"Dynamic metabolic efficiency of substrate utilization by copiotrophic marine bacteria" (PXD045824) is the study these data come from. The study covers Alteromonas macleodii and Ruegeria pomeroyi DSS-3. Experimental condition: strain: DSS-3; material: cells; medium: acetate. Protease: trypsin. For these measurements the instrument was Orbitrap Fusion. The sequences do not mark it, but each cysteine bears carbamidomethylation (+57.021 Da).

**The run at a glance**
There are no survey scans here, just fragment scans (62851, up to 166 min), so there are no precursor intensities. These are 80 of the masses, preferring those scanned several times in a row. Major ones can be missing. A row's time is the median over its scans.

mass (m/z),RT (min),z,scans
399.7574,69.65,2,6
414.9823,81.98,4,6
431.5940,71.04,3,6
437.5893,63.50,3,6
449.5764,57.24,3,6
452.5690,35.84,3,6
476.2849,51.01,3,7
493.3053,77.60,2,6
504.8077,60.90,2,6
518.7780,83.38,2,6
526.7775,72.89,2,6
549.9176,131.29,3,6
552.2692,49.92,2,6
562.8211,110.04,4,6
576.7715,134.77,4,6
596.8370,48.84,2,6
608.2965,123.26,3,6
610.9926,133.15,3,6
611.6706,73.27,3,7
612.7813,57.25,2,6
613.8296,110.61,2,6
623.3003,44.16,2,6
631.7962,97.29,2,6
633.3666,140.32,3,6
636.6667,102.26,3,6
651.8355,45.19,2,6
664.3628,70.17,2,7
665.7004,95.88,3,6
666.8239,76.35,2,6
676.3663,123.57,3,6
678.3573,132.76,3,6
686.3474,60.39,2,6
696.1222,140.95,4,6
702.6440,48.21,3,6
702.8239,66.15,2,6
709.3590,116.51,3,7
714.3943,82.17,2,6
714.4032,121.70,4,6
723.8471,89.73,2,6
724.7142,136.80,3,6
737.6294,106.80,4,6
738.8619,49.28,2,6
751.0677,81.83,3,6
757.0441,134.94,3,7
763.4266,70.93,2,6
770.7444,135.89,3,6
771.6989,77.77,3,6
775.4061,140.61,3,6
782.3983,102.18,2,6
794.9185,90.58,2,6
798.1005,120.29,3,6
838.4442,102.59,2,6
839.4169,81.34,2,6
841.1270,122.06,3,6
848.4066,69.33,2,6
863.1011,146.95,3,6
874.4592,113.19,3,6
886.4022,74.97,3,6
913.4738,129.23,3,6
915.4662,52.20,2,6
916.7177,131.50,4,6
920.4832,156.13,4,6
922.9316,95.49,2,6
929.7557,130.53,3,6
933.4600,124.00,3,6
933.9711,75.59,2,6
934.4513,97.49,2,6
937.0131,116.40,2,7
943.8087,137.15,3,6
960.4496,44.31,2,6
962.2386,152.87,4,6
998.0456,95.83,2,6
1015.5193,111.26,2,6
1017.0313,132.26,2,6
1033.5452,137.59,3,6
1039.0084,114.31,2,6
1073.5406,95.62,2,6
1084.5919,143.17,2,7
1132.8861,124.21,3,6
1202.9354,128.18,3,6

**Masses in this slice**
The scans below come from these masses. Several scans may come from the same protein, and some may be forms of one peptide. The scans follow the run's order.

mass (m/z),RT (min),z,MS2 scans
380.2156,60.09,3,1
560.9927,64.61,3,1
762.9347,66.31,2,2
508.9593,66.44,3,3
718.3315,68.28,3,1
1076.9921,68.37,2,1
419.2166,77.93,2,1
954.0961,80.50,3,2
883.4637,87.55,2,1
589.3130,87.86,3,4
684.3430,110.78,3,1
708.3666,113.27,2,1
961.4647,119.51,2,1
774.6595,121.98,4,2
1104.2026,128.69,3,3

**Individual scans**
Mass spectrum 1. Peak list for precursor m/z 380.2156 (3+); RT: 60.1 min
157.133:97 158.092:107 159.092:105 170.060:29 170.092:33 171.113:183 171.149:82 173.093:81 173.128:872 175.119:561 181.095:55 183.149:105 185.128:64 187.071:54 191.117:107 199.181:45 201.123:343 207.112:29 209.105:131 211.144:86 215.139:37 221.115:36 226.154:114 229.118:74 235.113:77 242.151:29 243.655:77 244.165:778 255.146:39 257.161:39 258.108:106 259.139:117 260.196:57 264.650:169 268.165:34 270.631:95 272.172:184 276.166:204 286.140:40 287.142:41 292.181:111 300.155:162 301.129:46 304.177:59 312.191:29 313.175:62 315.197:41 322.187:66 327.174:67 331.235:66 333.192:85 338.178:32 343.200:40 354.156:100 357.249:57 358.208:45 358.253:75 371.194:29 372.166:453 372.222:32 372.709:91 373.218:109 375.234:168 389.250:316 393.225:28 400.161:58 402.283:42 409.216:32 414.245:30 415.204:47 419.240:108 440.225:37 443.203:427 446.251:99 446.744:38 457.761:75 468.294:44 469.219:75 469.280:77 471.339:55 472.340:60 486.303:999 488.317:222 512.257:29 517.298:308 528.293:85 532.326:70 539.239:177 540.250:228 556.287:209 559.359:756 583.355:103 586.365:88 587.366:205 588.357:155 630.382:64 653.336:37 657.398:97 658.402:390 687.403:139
Best match: AYHALPPLTR
Estimated confidence: very strong
Source protein: DNA polymerase I (polA, Q5LLS7)
Ions assigned: 175.119 = y1; 276.166 = y2; 389.250 = y3; 486.303 = y4; 243.655 = y4²⁺; 583.355 = y5; 292.181 = y5²⁺; 372.166 = b3; 443.203 = b4; 556.287 = b5; 653.336 = b6; 327.174 = b6²⁺; 158.092 = y1-NH3; 259.139 = y2-NH3; 372.222 = y3-NH3; 468.294 = y4-H2O; 469.280 = y4-NH3; 375.234 = y7-H2O²⁺; 354.156 = b3-H2O; 207.112 = a2; 528.293 = a5; 312.191 = int. PLT; 322.187 = int. HAL; 419.240 = int. HALP

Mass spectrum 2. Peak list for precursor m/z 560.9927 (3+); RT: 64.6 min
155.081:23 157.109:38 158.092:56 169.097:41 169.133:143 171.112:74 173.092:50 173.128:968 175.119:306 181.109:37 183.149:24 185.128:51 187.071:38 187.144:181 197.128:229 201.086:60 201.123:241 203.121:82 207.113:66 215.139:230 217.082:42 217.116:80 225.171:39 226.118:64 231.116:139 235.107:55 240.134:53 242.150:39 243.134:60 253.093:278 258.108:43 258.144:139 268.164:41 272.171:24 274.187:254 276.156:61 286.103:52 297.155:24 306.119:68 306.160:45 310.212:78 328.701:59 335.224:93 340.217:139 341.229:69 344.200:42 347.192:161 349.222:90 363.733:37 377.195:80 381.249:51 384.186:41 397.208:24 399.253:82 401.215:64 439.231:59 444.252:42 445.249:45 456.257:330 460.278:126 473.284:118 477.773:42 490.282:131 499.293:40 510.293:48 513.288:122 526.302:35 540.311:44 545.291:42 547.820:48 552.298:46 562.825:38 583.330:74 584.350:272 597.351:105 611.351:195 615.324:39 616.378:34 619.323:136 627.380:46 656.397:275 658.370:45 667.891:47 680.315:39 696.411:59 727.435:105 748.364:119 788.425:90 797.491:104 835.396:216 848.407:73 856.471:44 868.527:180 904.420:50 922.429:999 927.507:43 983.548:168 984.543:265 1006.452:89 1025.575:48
Best match: RIADKLGAEAPVIAEK
Estimated confidence: very strong
Source protein: DNA polymerase I (polA, Q5LLS7)
Ions assigned: 276.156 = y2; 347.192 = y3; 460.278 = y4; 656.397 = y6; 328.701 = y6²⁺; 727.435 = y7; 856.471 = y8; 927.507 = y9; 984.543 = y10; 341.229 = b3; 456.257 = b4; 584.350 = b5; 349.222 = b6²⁺; 477.773 = b9²⁺; 1025.575 = b10; 513.288 = b10²⁺; 611.351 = b12²⁺; 667.891 = b13²⁺; 258.144 = y2-H2O; 540.311 = y11-H2O²⁺; 439.231 = b4-NH3; 340.217 = b6-H2O²⁺; 242.150 = int. LGA; 258.108 = int. GAE; 268.164 = int. APV; 310.212 = int. PVI; 381.249 = int. APVI; 397.208 = int. EAPV; 510.293 = int. PVIAE

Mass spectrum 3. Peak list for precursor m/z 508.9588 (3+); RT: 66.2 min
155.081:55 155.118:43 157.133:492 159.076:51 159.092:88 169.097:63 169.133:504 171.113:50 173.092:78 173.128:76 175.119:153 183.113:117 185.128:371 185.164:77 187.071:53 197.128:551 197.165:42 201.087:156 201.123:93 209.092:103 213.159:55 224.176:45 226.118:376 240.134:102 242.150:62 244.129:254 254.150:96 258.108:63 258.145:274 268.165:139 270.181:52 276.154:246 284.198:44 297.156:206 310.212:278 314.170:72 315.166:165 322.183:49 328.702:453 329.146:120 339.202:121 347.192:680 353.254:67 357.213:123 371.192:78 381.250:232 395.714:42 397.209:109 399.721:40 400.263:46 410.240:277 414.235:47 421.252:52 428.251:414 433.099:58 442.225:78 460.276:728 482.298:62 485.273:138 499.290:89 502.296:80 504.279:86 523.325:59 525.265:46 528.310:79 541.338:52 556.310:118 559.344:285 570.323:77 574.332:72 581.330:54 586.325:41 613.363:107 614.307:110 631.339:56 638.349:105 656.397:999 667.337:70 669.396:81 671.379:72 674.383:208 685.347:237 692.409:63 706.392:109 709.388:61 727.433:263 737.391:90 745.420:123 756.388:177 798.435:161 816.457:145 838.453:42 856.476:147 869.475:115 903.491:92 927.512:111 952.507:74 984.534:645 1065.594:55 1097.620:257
Compared with scan 2, this peptide measures about 156.10 Da lighter. Recurring here: that scan's y3, y4, y6, y6²⁺, y7, y8, y9 and y10. Moved by the same mass, divided by the ion's charge: scan 2's b3 to 185.128 (b2 here), b5 to 428.251 (b4 here), b9²⁺ to 399.721 (b8²⁺ here), b10 to 869.475 (b9 here).
Best match: IADKLGAEAPVIAEK
Estimated confidence: very strong
Source protein: DNA polymerase I (polA, Q5LLS7)
Ions assigned: 276.154 = y2; 347.192 = y3; 460.276 = y4; 559.344 = y5; 656.397 = y6; 328.702 = y6²⁺; 727.433 = y7; 856.476 = y8; 927.512 = y9; 984.534 = y10; 1097.620 = y11; 613.363 = y12²⁺; 706.392 = y14²⁺; 185.128 = b2; 428.251 = b4; 541.338 = b5; 669.396 = b7; 798.435 = b8; 399.721 = b8²⁺; 869.475 = b9; 1065.594 = b11; 258.145 = y2-H2O; 410.240 = b4-H2O; 523.325 = b5-H2O; 581.330 = b6-NH3; 157.133 = a2; 159.076 = int. AD-CO; 169.097 = int. AP; 169.133 = int. PV-CO; 171.113 = int. LG; 173.092 = int. AE-CO; 185.164 = int. VI-CO; 187.071 = int. AD; 197.128 = int. PV; 201.087 = int. AE; 213.159 = int. VI; 242.150 = int. LGA; 244.129 = int. DK; 258.108 = int. GAE; 268.165 = int. APV; 284.198 = int. VIA; 310.212 = int. PVI; 314.170 = int. IAE; 315.166 = int. ADK; 329.146 = int. GAEA; 357.213 = int. DKL; 371.192 = int. LGAE; 381.250 = int. APVI; 397.209 = int. EAPV; 414.235 = int. DKLG

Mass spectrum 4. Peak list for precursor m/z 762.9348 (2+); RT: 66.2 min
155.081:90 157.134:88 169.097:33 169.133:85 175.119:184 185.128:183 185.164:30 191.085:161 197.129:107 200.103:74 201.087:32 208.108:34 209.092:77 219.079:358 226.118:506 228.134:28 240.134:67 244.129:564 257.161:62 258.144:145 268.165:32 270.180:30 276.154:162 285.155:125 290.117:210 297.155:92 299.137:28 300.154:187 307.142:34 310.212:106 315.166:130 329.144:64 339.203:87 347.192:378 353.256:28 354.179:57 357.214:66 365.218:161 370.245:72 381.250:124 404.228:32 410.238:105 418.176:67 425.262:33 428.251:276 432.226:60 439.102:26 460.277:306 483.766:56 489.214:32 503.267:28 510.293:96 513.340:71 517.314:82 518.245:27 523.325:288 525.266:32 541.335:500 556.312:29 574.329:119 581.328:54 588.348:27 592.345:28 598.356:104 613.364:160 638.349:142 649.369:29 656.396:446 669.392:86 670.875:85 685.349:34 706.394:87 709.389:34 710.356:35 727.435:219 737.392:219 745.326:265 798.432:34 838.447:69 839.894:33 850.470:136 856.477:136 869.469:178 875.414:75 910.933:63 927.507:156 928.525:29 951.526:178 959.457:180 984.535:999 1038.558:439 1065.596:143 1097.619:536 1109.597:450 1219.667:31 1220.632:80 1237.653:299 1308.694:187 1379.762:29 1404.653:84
The same neutral mass as scan 3, in a different charge state and at about the same time. The peaks in common include that scan's y6, y7, y8, y9, y10, y11, y12²⁺ and y14²⁺.
Best match: IADKLGAEAPVIAEK
Estimated confidence: very strong
Source protein: DNA polymerase I (polA, Q5LLS7)
Ions assigned: 276.154 = y2; 347.192 = y3; 460.277 = y4; 656.396 = y6; 727.435 = y7; 856.477 = y8; 927.507 = y9; 984.535 = y10; 1097.619 = y11; 613.364 = y12²⁺; 670.875 = y13²⁺; 706.394 = y14²⁺; 185.128 = b2; 300.154 = b3; 428.251 = b4; 541.335 = b5; 598.356 = b6; 669.392 = b7; 798.432 = b8; 869.469 = b9; 483.766 = b10²⁺; 1065.596 = b11; 258.144 = y2-H2O; 410.238 = b4-H2O; 523.325 = b5-H2O; 581.328 = b6-NH3; 157.134 = a2; 513.340 = a5; 169.097 = int. AP; 169.133 = int. PV-CO; 197.129 = int. PV; 201.087 = int. AE; 244.129 = int. DK; 268.165 = int. APV; 310.212 = int. PVI; 315.166 = int. ADK; 329.144 = int. GAEA; 357.214 = int. DKL; 370.245 = int. KLGA; 381.250 = int. APVI; 510.293 = int. PVIAE

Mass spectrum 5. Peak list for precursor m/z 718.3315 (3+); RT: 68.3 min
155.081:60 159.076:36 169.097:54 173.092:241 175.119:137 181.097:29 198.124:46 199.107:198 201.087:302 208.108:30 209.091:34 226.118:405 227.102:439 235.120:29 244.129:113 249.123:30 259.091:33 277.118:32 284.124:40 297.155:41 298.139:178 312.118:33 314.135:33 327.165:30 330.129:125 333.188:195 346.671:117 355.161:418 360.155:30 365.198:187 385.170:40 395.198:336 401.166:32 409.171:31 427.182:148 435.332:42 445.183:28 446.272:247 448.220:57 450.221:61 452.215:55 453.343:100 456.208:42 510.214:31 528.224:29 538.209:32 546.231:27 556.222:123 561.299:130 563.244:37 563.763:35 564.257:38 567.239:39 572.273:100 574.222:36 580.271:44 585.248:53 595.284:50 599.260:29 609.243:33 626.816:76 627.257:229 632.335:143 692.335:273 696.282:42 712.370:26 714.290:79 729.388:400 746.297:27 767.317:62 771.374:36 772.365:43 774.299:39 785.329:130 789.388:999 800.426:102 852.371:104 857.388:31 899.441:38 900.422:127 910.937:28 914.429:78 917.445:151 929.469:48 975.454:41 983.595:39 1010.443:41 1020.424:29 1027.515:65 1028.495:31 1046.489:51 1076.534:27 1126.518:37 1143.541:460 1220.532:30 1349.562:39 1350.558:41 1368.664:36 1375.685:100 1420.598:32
Best match: ASPEAEEAPQPEQPPFDASR
Estimated confidence: very strong
Source protein: DNA polymerase I (polA, Q5LLS7)
Ions assigned: 175.119 = y1; 333.188 = y3; 595.284 = y5; 692.335 = y6; 346.671 = y6²⁺; 789.388 = y7; 395.198 = y7²⁺; 917.445 = y8; 1046.489 = y9; 1143.541 = y10; 572.273 = y10²⁺; 1368.664 = y12; 159.076 = b2; 385.170 = b4; 456.208 = b5; 585.248 = b6; 714.290 = b7; 785.329 = b8; 1010.443 = b10; 771.374 = y7-H2O; 772.365 = y7-NH3; 899.441 = y8-H2O; 900.422 = y8-NH3; 450.221 = y8-H2O²⁺; 1126.518 = y10-NH3; 563.763 = y10-NH3²⁺; 567.239 = b6-H2O; 696.282 = b7-H2O; 767.317 = b8-H2O; 297.155 = int. APQ; 298.139 = int. PEA; 314.135 = int. SPE; 355.161 = int. QPE; 360.155 = int. PFD; 401.166 = int. AEEA; 427.182 = int. PEAE; 452.215 = int. PQPE; 556.222 = int. PEAEE; 580.271 = int. PQPEQ; 627.257 = int. PEAEEA
Probable second peptide in the scan: AEEYGSHPTTFEAPADGTIR [z=3] - 201.087 = b2; 330.129 = b3; 446.272 = y4; 561.299 = y5; 632.335 = y6; 729.388 = y7; 774.299 = b7; 800.426 = y8; 929.469 = y9; 1076.534 = y10; 1349.562 = b12; 1375.685 = y13; 1420.598 = b13

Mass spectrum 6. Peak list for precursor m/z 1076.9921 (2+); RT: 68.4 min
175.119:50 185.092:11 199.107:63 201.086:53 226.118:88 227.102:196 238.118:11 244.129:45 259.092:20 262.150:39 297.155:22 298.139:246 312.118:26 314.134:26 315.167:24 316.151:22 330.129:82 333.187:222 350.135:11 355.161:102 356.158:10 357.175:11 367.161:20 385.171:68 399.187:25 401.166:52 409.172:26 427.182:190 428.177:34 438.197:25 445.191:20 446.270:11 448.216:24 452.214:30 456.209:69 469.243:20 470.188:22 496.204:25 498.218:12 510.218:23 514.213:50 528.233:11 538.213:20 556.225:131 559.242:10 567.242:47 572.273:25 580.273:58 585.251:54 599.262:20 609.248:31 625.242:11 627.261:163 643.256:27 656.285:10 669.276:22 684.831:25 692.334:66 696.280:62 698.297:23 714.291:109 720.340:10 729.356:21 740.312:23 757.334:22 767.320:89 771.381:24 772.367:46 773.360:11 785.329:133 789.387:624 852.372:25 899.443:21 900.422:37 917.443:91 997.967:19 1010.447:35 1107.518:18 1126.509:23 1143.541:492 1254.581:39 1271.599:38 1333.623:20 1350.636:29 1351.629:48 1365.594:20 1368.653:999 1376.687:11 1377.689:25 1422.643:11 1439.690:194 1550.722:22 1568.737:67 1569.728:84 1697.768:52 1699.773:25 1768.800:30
Same neutral mass as scan 5, in a different charge state and at about the same time. Shared peaks include that scan's y1, y3, y6, y7, y8, y10, y10²⁺ and y12.
Best match: ASPEAEEAPQPEQPPFDASR
Estimated confidence: very strong
Source protein: DNA polymerase I (polA, Q5LLS7)
Ions assigned: 175.119 = y1; 262.150 = y2; 333.187 = y3; 448.216 = y4; 692.334 = y6; 789.387 = y7; 917.443 = y8; 1143.541 = y10; 572.273 = y10²⁺; 1271.599 = y11; 1368.653 = y12; 684.831 = y12²⁺; 1439.690 = y13; 720.340 = y13²⁺; 1568.737 = y14; 1697.768 = y15; 1768.800 = y16; 997.967 = y18²⁺; 385.171 = b4; 456.209 = b5; 585.251 = b6; 714.291 = b7; 785.329 = b8; 1010.447 = b10; 771.381 = y7-H2O; 772.367 = y7-NH3; 899.443 = y8-H2O; 900.422 = y8-NH3; 1126.509 = y10-NH3; 1254.581 = y11-NH3; 1350.636 = y12-H2O; 1351.629 = y12-NH3; 1422.643 = y13-NH3; 1550.722 = y14-H2O; 238.118 = b3-H2O; 367.161 = b4-H2O; 438.197 = b5-H2O; 567.242 = b6-H2O; 696.280 = b7-H2O; 767.320 = b8-H2O; 357.175 = a4; 757.334 = a8; 185.092 = int. SP; 199.107 = int. PE-CO; 201.086 = int. EA; 226.118 = int. PQ; 227.102 = int. PE; 259.092 = int. EE; 297.155 = int. APQ; 298.139 = int. PEA; 312.118 = int. EAE-H2O; 314.134 = int. SPE; 330.129 = int. EAE; 355.161 = int. QPE; 401.166 = int. AEEA; 427.182 = int. PEAE; 452.214 = int. PQPE; 556.225 = int. PEAEE; 580.273 = int. PQPEQ; 627.261 = int. PEAEEA; 1569.728 = y14+i

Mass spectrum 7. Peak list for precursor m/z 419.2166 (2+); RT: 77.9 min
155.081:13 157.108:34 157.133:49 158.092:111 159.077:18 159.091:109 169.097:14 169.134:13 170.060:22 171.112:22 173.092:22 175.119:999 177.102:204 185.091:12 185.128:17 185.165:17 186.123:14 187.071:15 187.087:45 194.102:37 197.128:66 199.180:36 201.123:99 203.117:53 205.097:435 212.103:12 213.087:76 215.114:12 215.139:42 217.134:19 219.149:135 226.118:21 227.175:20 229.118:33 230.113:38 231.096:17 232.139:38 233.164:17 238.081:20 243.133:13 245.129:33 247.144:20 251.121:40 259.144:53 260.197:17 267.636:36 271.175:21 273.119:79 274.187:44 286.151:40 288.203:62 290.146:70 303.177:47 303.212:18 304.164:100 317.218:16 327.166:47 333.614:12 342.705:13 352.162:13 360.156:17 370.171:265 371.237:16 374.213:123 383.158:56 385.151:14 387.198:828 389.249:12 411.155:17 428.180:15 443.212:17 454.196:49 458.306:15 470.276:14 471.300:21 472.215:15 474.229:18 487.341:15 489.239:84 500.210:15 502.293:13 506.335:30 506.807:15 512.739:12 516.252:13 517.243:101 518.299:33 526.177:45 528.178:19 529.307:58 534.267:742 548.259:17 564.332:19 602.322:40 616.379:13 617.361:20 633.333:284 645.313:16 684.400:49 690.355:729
Best match: FGVFPDR
Estimated confidence: very strong
Source protein: DNA polymerase I (polA, Q5LLS7)
Ions assigned: 175.119 = y1; 290.146 = y2; 387.198 = y3; 534.267 = y4; 267.636 = y4²⁺; 633.333 = y5; 690.355 = y6; 205.097 = b2; 304.164 = b3; 157.108 = y1-H2O; 158.092 = y1-NH3; 273.119 = y2-NH3; 370.171 = y3-NH3; 516.252 = y4-H2O; 517.243 = y4-NH3; 187.087 = b2-H2O; 286.151 = b3-H2O; 177.102 = a2; 185.091 = int. PD-CO; 213.087 = int. PD; 217.134 = int. FP-CO; 219.149 = int. VF-CO; 245.129 = int. FP; 247.144 = int. VF; 360.156 = int. FPD

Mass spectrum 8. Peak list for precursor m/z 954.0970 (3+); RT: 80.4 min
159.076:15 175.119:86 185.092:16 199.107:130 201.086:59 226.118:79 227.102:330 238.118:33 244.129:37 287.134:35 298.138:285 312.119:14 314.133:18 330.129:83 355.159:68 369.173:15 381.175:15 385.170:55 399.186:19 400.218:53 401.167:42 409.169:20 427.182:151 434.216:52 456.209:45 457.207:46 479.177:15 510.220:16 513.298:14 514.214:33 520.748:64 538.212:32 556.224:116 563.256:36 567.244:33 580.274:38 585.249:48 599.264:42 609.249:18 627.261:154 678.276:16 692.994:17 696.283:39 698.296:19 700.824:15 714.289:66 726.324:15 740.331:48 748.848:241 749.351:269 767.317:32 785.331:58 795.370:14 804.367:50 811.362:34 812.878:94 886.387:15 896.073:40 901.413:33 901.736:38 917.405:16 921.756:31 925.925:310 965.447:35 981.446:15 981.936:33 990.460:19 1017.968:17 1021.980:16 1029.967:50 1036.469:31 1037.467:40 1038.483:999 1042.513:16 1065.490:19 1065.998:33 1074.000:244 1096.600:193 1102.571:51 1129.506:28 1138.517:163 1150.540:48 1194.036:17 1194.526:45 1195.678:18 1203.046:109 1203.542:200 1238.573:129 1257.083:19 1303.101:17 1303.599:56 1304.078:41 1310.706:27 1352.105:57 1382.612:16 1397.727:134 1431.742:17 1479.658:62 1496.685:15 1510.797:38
Compared with scan 5, this peptide measures about 707.30 Da heavier. Shared peaks include that scan's b2, b4, b5, b6, b7, b8 and y1. Moved by the same mass, divided by the ion's charge: that scan's y7 to 1496.685 (y12 here), y7²⁺ to 748.848 (y12²⁺ here), y10²⁺ to 925.925 (y15²⁺ here).
Best match: ASPEAEEAPQPEQPPFDASRYECVR
Estimated confidence: very strong
Source protein: DNA polymerase I (polA, Q5LLS7)
Ions assigned: 175.119 = y1; 434.216 = y3; 563.256 = y4; 726.324 = y5; 520.748 = y8²⁺; 1496.685 = y12; 748.848 = y12²⁺; 812.878 = y13²⁺; 925.925 = y15²⁺; 1038.483 = y17²⁺; 1074.000 = y18²⁺; 1138.517 = y19²⁺; 1203.046 = y20²⁺; 1238.573 = y21²⁺; 1303.101 = y22²⁺; 901.413 = y23³⁺; 159.076 = b2; 385.170 = b4; 456.209 = b5; 585.249 = b6; 714.289 = b7; 785.331 = b8; 1382.612 = y11-NH3; 1479.658 = y12-NH3; 740.331 = y12-NH3²⁺; 804.367 = y13-NH3²⁺; 917.405 = y15-NH3²⁺; 981.446 = y16-NH3²⁺; 1029.967 = y17-NH3²⁺; 1065.490 = y18-NH3²⁺; 1129.506 = y19-H2O²⁺; 1194.036 = y20-H2O²⁺; 1194.526 = y20-NH3²⁺; 238.118 = b3-H2O; 567.244 = b6-H2O; 696.283 = b7-H2O; 767.317 = b8-H2O; 185.092 = int. SP; 199.107 = int. PE-CO; 201.086 = int. EA; 226.118 = int. PQ; 227.102 = int. PE; 298.138 = int. PEA; 312.119 = int. EAE-H2O; 314.133 = int. SPE; 330.129 = int. EAE; 355.159 = int. QPE; 401.167 = int. AEEA; 427.182 = int. PEAE; 457.207 = int. PPFD; 556.224 = int. PEAEE; 580.274 = int. PQPEQ; 627.261 = int. PEAEEA; 749.351 = y12²⁺+i; 1065.998 = y18-NH3²⁺+i; 1203.542 = y20²⁺+i

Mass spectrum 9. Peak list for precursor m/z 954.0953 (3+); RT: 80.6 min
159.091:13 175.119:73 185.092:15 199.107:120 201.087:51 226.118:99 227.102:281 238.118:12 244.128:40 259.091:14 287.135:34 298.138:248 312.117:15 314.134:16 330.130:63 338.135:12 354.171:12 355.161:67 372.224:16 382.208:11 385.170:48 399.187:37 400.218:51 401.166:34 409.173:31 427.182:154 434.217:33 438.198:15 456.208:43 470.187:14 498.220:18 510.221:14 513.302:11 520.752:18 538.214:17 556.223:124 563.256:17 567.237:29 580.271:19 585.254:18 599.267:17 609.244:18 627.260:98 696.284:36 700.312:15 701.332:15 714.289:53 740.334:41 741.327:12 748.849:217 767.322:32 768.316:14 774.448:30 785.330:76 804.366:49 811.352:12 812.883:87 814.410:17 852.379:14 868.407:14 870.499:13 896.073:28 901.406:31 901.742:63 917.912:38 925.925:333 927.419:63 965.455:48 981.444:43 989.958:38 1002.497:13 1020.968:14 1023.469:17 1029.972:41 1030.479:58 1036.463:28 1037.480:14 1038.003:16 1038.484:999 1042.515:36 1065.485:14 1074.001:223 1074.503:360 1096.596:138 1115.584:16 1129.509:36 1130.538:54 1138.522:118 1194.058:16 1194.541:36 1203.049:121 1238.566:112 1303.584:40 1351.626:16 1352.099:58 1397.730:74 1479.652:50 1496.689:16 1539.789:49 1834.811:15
Same precursor as scan 8 and at about the same time. Shared peaks include scan 8's y13²⁺, y15²⁺, y17²⁺, y18²⁺, y19²⁺, y20²⁺, y21²⁺ and y23³⁺.
Best match: ASPEAEEAPQPEQPPFDASRYECVR
Estimated confidence: very strong
Source protein: DNA polymerase I (polA, Q5LLS7)
Ions assigned: 175.119 = y1; 434.217 = y3; 563.256 = y4; 520.752 = y8²⁺; 1496.689 = y12; 748.849 = y12²⁺; 812.883 = y13²⁺; 925.925 = y15²⁺; 989.958 = y16²⁺; 1038.484 = y17²⁺; 1074.001 = y18²⁺; 1138.522 = y19²⁺; 1203.049 = y20²⁺; 1238.566 = y21²⁺; 1351.626 = y23²⁺; 901.406 = y23³⁺; 385.170 = b4; 456.208 = b5; 585.254 = b6; 714.289 = b7; 785.330 = b8; 1023.469 = y8-NH3; 1479.652 = y12-NH3; 740.334 = y12-NH3²⁺; 804.366 = y13-NH3²⁺; 868.407 = y14-H2O²⁺; 981.444 = y16-NH3²⁺; 1029.972 = y17-NH3²⁺; 1065.485 = y18-NH3²⁺; 1129.509 = y19-H2O²⁺; 1194.541 = y20-NH3²⁺; 238.118 = b3-H2O; 438.198 = b5-H2O; 567.237 = b6-H2O; 696.284 = b7-H2O; 767.322 = b8-H2O; 185.092 = int. SP; 199.107 = int. PE-CO; 201.087 = int. EA; 226.118 = int. PQ; 227.102 = int. PE; 259.091 = int. EE; 298.138 = int. PEA; 312.117 = int. EAE-H2O; 314.134 = int. SPE; 330.130 = int. EAE; 355.161 = int. QPE; 401.166 = int. AEEA; 427.182 = int. PEAE; 556.223 = int. PEAEE; 580.271 = int. PQPEQ; 609.244 = int. RYEC; 627.260 = int. PEAEEA; 901.742 = y23³⁺+i; 1030.479 = y17-NH3²⁺+i; 1074.503 = y18²⁺+i

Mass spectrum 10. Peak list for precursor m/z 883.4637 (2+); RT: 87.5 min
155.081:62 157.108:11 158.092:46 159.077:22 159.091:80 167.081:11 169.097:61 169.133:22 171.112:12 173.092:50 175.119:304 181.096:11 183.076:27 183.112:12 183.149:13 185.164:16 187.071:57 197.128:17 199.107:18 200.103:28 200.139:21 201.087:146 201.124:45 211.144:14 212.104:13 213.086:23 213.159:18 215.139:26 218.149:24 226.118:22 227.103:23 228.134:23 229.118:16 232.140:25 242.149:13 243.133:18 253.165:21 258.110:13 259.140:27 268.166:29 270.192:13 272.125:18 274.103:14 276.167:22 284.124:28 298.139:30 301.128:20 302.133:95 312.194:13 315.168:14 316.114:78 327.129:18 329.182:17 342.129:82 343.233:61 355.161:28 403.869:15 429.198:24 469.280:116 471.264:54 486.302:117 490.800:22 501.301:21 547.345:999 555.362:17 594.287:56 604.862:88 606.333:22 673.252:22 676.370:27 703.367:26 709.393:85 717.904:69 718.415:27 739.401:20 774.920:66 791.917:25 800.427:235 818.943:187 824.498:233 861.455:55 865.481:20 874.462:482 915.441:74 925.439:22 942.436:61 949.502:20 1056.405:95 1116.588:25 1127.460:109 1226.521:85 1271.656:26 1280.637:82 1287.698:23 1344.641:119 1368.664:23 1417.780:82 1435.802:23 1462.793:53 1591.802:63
Best match: EAMPEDLRPQIPLTR
Estimated confidence: very strong
Source protein: DNA polymerase I (polA, Q5LLS7)
Ions assigned: 175.119 = y1; 276.167 = y2; 486.302 = y4; 824.498 = y7; 490.800 = y8²⁺; 547.345 = y9²⁺; 604.862 = y10²⁺; 717.904 = y12²⁺; 818.943 = y14²⁺; 201.087 = b2; 673.252 = b6; 942.436 = b8; 1280.637 = b11; 1591.802 = b14; 157.108 = y1-H2O; 158.092 = y1-NH3; 259.140 = y2-NH3; 469.280 = y4-NH3; 1417.780 = y12-NH3; 709.393 = y12-NH3²⁺; 774.920 = y13-NH3²⁺; 183.076 = b2-H2O; 173.092 = a2; 874.462 = prec-H2O²⁺; 183.149 = int. IP-CO; 197.128 = int. LT-H2O; 199.107 = int. PE-CO; 201.124 = int. DL-CO; 211.144 = int. IP; 215.139 = int. LT; 226.118 = int. PQ; 227.103 = int. PE; 229.118 = int. DL; 242.149 = int. QI; 270.192 = int. LR; 312.194 = int. PLT; 342.129 = int. PED

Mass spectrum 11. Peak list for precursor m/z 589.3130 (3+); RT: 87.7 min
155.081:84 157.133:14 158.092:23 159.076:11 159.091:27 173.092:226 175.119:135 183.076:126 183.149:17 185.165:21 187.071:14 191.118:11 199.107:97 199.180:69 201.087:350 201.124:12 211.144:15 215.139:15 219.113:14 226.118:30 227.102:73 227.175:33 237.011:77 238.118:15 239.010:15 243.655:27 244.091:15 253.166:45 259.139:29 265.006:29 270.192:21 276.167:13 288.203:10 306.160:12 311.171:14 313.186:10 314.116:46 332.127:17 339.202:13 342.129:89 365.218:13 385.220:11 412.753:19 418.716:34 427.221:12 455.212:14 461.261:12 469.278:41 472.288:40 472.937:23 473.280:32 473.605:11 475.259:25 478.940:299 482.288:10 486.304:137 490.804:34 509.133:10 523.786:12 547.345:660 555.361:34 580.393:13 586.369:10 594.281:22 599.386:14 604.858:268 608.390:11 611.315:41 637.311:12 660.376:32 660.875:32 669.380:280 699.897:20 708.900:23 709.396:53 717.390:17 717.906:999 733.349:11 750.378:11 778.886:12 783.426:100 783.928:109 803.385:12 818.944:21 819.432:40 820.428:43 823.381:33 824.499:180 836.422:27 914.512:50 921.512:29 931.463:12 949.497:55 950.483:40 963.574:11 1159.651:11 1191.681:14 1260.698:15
Same neutral mass as scan 10, in a different charge state and at about the same time. Recurring here: scan 10's y2, y4, y7, y8²⁺, y9²⁺, y10²⁺, y12²⁺ and y14²⁺.
Best match: EAMPEDLRPQIPLTR
Estimated confidence: very strong
Source protein: DNA polymerase I (polA, Q5LLS7)
Ions assigned: 175.119 = y1; 276.167 = y2; 486.304 = y4; 243.655 = y4²⁺; 599.386 = y5; 824.499 = y7; 412.753 = y7²⁺; 490.804 = y8²⁺; 547.345 = y9²⁺; 604.858 = y10²⁺; 669.380 = y11²⁺; 717.906 = y12²⁺; 478.940 = y12³⁺; 783.426 = y13²⁺; 818.944 = y14²⁺; 201.087 = b2; 332.127 = b3; 158.092 = y1-NH3; 259.139 = y2-NH3; 469.278 = y4-NH3; 963.574 = y8-NH3; 482.288 = y8-NH3²⁺; 1191.681 = y10-NH3; 660.376 = y11-H2O²⁺; 708.900 = y12-H2O²⁺; 709.396 = y12-NH3²⁺; 183.076 = b2-H2O; 314.116 = b3-H2O; 173.092 = a2; 183.149 = int. IP-CO; 199.107 = int. PE-CO; 211.144 = int. IP; 215.139 = int. LT; 226.118 = int. PQ; 227.102 = int. PE; 270.192 = int. LR; 339.202 = int. PQI; 342.129 = int. PED; 385.220 = int. DLR; 455.212 = int. PEDL; 611.315 = int. PEDLR; 660.875 = y11-H2O²⁺+i; 783.928 = y13²⁺+i

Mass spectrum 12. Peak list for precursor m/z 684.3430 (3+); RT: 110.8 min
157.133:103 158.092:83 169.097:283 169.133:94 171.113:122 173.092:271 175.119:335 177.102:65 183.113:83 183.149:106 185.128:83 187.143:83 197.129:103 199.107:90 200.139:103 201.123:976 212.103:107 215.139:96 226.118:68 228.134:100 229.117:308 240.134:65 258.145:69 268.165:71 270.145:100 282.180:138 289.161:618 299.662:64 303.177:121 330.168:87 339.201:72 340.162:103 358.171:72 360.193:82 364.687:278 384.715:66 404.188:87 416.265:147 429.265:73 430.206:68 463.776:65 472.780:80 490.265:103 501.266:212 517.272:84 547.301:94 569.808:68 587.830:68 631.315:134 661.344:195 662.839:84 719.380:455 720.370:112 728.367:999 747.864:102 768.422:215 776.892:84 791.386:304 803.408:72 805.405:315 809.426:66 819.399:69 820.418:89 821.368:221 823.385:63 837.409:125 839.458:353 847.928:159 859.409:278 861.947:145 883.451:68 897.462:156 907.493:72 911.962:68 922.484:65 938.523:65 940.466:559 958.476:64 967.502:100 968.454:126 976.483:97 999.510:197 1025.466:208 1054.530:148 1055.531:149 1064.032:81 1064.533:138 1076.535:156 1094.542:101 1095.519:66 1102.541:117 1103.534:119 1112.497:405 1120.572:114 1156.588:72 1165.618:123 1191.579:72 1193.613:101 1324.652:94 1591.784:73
Best match: KSDGLPIGAVSGFCNMLQR picked at isotope +1
Estimated confidence: very strong
Source protein: DNA polymerase I (polA, Q5LLS7)
Ions assigned: 175.119 = y1; 303.177 = y2; 416.265 = y3; 547.301 = y4; 661.344 = y5; 821.368 = y6; 1025.466 = y8; 1112.497 = y9; 501.266 = b5; 299.662 = b6²⁺; 768.422 = b8; 384.715 = b8²⁺; 839.458 = b9; 938.523 = b10; 158.092 = y1-NH3; 199.107 = b2-NH3

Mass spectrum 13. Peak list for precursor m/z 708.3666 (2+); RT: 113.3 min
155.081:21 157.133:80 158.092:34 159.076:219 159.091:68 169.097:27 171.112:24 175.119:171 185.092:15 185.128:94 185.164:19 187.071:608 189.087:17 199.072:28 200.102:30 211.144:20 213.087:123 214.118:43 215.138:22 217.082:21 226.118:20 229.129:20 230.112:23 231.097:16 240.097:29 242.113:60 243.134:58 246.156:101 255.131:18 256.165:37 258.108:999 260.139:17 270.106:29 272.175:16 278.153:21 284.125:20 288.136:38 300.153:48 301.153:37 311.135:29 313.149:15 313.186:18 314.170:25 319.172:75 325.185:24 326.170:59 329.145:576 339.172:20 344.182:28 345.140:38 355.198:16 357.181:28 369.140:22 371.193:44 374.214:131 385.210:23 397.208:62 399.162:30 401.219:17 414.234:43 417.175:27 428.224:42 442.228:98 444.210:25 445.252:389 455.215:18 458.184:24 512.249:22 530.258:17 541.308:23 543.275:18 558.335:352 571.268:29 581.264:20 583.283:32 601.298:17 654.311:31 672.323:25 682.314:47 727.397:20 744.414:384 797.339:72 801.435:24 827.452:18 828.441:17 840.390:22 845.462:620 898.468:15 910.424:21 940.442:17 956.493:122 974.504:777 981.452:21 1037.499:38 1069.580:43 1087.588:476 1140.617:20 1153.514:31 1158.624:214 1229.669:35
Best match: DAAALETWIAQAR
Estimated confidence: very strong
Source protein: DNA polymerase I (polA, Q5LLS7)
Ions assigned: 175.119 = y1; 246.156 = y2; 374.214 = y3; 445.252 = y4; 558.335 = y5; 744.414 = y6; 845.462 = y7; 974.504 = y8; 1087.588 = y9; 1158.624 = y10; 1229.669 = y11; 187.071 = b2; 258.108 = b3; 329.145 = b4; 442.228 = b5; 571.268 = b6; 672.323 = b7; 158.092 = y1-NH3; 229.129 = y2-NH3; 428.224 = y4-NH3; 541.308 = y5-NH3; 827.452 = y7-H2O; 828.441 = y7-NH3; 414.234 = y7-H2O²⁺; 956.493 = y8-H2O; 1069.580 = y9-H2O; 1140.617 = y10-H2O; 240.097 = b3-H2O; 311.135 = b4-H2O; 654.311 = b7-H2O; 840.390 = b8-H2O; 159.076 = a2; 230.112 = a3; 301.153 = a4; 543.275 = a6; 157.133 = int. AL-CO; 185.128 = int. AL; 200.102 = int. AQ; 213.087 = int. ET-H2O; 214.118 = int. AAA; 215.138 = int. LE-CO; 231.097 = int. ET; 243.134 = int. LE; 256.165 = int. AAL; 260.139 = int. TW-CO; 288.136 = int. TW; 313.186 = int. IAQ; 314.170 = int. ALE; 326.170 = int. LET-H2O; 344.182 = int. LET; 385.210 = int. AALE; 401.219 = int. TWI; 417.175 = int. ETW; 530.258 = int. LETW; 159.091 = imm(W)

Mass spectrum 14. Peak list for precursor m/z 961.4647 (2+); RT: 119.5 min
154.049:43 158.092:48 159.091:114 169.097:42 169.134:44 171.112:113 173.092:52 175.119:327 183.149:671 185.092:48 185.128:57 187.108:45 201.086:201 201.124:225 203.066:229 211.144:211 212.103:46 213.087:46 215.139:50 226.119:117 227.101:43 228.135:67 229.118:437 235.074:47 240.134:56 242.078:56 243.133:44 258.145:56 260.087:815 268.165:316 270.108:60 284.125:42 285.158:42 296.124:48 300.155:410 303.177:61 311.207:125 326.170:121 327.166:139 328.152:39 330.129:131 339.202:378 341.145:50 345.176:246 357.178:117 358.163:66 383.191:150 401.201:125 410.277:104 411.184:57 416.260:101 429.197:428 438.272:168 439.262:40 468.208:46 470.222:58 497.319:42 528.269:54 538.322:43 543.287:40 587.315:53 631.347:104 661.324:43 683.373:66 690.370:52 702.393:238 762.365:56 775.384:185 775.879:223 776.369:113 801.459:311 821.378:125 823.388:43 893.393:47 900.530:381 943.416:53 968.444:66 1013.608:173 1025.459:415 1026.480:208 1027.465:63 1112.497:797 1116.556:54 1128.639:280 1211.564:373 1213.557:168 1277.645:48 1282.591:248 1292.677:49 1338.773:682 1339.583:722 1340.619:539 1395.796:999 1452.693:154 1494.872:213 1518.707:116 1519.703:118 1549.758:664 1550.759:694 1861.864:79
Best match: SDGLPIGAVSGFCNMLQR
Estimated confidence: very strong
Source protein: DNA polymerase I (polA, Q5LLS7)
Ions assigned: 175.119 = y1; 303.177 = y2; 416.260 = y3; 821.378 = y6; 968.444 = y7; 1025.459 = y8; 1112.497 = y9; 1211.564 = y10; 1282.591 = y11; 1549.758 = y14; 775.384 = y14²⁺; 203.066 = b2; 260.087 = b3; 470.222 = b5; 158.092 = y1-NH3; 242.078 = b3-H2O; 228.135 = int. GAV; 240.134 = int. AVS-H2O; 258.145 = int. AVS; 268.165 = int. GLP; 339.202 = int. PIGA; 383.191 = int. DGLP; 438.272 = int. PIGAV; 775.879 = y14²⁺+i; 1550.759 = y14+i
Probable second peptide in the scan: VEAEVGPIDIVVANAGITR [z=2] - 229.118 = b2; 300.155 = b3; 429.197 = b4; 528.269 = b5; 631.347 = y6; 702.393 = y7; 801.459 = y8; 900.530 = y9; 1013.608 = y10; 1128.639 = y11; 1338.773 = y13; 1395.796 = y14

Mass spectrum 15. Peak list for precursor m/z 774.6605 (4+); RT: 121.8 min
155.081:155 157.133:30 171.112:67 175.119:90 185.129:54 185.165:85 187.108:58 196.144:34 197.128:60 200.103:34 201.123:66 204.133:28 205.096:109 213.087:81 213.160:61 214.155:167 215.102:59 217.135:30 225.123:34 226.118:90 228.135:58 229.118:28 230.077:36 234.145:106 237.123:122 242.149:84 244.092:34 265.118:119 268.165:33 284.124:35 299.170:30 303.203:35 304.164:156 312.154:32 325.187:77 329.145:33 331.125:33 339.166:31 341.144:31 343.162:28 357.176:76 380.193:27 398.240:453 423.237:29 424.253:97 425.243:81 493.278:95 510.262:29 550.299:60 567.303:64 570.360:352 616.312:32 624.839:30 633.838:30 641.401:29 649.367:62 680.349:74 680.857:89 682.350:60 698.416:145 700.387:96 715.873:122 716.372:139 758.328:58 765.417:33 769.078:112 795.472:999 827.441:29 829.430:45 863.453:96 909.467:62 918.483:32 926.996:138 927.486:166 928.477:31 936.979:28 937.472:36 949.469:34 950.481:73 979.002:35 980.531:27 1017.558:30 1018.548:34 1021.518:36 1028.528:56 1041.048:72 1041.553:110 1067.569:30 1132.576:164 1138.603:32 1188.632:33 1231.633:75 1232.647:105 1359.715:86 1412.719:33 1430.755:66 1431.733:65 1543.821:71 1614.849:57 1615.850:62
Best match: FGVFPDRVVDVQALAGDSVDNVPGAPGIGVK
Estimated confidence: very strong
Source protein: DNA polymerase I (polA, Q5LLS7)
Ions assigned: 303.203 = y3; 570.360 = y6; 641.401 = y7; 698.416 = y8; 795.472 = y9; 398.240 = y9²⁺; 205.096 = b2; 304.164 = b3; 918.483 = b8; 1017.558 = b9; 1132.576 = b10; 1231.633 = b11; 1359.715 = b12; 680.349 = b12²⁺; 1430.755 = b13; 715.873 = b13²⁺; 1543.821 = b14; 1614.849 = b15; 937.472 = b18²⁺; 1412.719 = b13-H2O; 827.441 = b16-H2O²⁺; 928.477 = b18-H2O²⁺; 226.118 = int. PGA; 228.135 = int. GIG; 242.149 = int. LAG; 244.092 = int. AGD; 268.165 = int. PGI; 299.170 = int. VQA; 325.187 = int. VPGA; 329.145 = int. VDN; 331.125 = int. AGDS; 343.162 = int. DVQ; 357.176 = int. LAGD; 380.193 = int. PGAPG; 424.253 = int. PGIGV; 493.278 = int. PGAPGI; 682.350 = int. PDRVVD; 680.857 = b12²⁺+i; 716.372 = b13²⁺+i; 1232.647 = b11+i; 1615.850 = b15+i

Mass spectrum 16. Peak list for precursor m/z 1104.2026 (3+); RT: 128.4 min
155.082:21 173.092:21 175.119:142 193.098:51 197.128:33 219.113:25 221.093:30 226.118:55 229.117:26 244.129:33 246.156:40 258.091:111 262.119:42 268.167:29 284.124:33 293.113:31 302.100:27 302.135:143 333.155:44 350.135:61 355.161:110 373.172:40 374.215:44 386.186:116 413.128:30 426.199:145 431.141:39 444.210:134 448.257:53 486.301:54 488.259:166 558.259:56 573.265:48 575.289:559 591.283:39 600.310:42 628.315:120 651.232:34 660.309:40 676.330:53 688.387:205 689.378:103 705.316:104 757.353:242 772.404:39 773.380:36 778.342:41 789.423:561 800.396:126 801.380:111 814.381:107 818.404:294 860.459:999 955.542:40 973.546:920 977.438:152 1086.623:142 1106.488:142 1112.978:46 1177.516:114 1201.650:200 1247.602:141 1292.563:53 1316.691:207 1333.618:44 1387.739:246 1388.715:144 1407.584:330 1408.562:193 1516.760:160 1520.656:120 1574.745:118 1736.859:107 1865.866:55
Best match: AATEAFNIPCKELEGYEADDIIATLSNQAR
Estimated confidence: very strong
Source protein: DNA polymerase I (polA, Q5LLS7)
Ions assigned: 175.119 = y1; 246.156 = y2; 374.215 = y3; 488.259 = y4; 575.289 = y5; 688.387 = y6; 789.423 = y7; 860.459 = y8; 973.546 = y9; 1086.623 = y10; 1201.650 = y11; 1316.691 = y12; 1387.739 = y13; 1516.760 = y14; 1736.859 = y16; 1865.866 = y17; 244.129 = b3; 373.172 = b4; 444.210 = b5; 591.283 = b6; 705.316 = b7; 818.404 = b8; 1574.745 = b14; 1112.978 = b20²⁺; 558.259 = y5-NH3; 772.404 = y7-NH3; 955.542 = y9-H2O; 226.118 = b3-H2O; 355.161 = b4-H2O; 426.199 = b5-H2O; 573.265 = b6-H2O; 800.396 = b8-H2O; 801.380 = b8-NH3; 155.082 = int. AT-H2O; 173.092 = int. AT; 193.098 = int. GY-CO; 219.113 = int. AF; 221.093 = int. GY; 229.117 = int. DI; 258.091 = int. PC; 262.119 = int. FN; 284.124 = int. ATE-H2O; 293.113 = int. YE; 302.100 = int. ADD; 302.135 = int. ATE; 333.155 = int. AFN; 350.135 = int. EGY; 386.186 = int. PCK; 431.141 = int. EADD; 628.315 = int. PCKEL; 757.353 = int. PCKELE

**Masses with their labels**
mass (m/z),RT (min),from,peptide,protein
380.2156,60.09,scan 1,AYHALPPLTR,polA
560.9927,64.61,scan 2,RIADKLGAEAPVIAEK,polA
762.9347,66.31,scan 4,IADKLGAEAPVIAEK,polA
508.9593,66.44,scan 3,IADKLGAEAPVIAEK,polA
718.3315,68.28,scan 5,ASPEAEEAPQPEQPPFDASR,polA
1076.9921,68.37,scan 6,ASPEAEEAPQPEQPPFDASR,polA
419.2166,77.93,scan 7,FGVFPDR,polA
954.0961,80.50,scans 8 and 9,ASPEAEEAPQPEQPPFDASRYECVR,polA
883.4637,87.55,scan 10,EAMPEDLRPQIPLTR,polA
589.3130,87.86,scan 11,EAMPEDLRPQIPLTR,polA
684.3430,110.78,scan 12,KSDGLPIGAVSGFCNMLQR picked at isotope +1,polA
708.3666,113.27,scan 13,DAAALETWIAQAR,polA
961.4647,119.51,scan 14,SDGLPIGAVSGFCNMLQR,polA
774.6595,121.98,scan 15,FGVFPDRVVDVQALAGDSVDNVPGAPGIGVK,polA
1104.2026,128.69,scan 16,AATEAFNIPCKELEGYEADDIIATLSNQAR,polA

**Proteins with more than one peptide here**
- Scans 1, 2, 3, 4, 5, 6, 7, 8, 9, 10, 11, 12, 13, 14, 15 and 16: 12 peptides of DNA polymerase I (polA, Q5LLS7). These scans cover residues 22-50, 88-132, 175-205 and 290-343 of its 933 residues.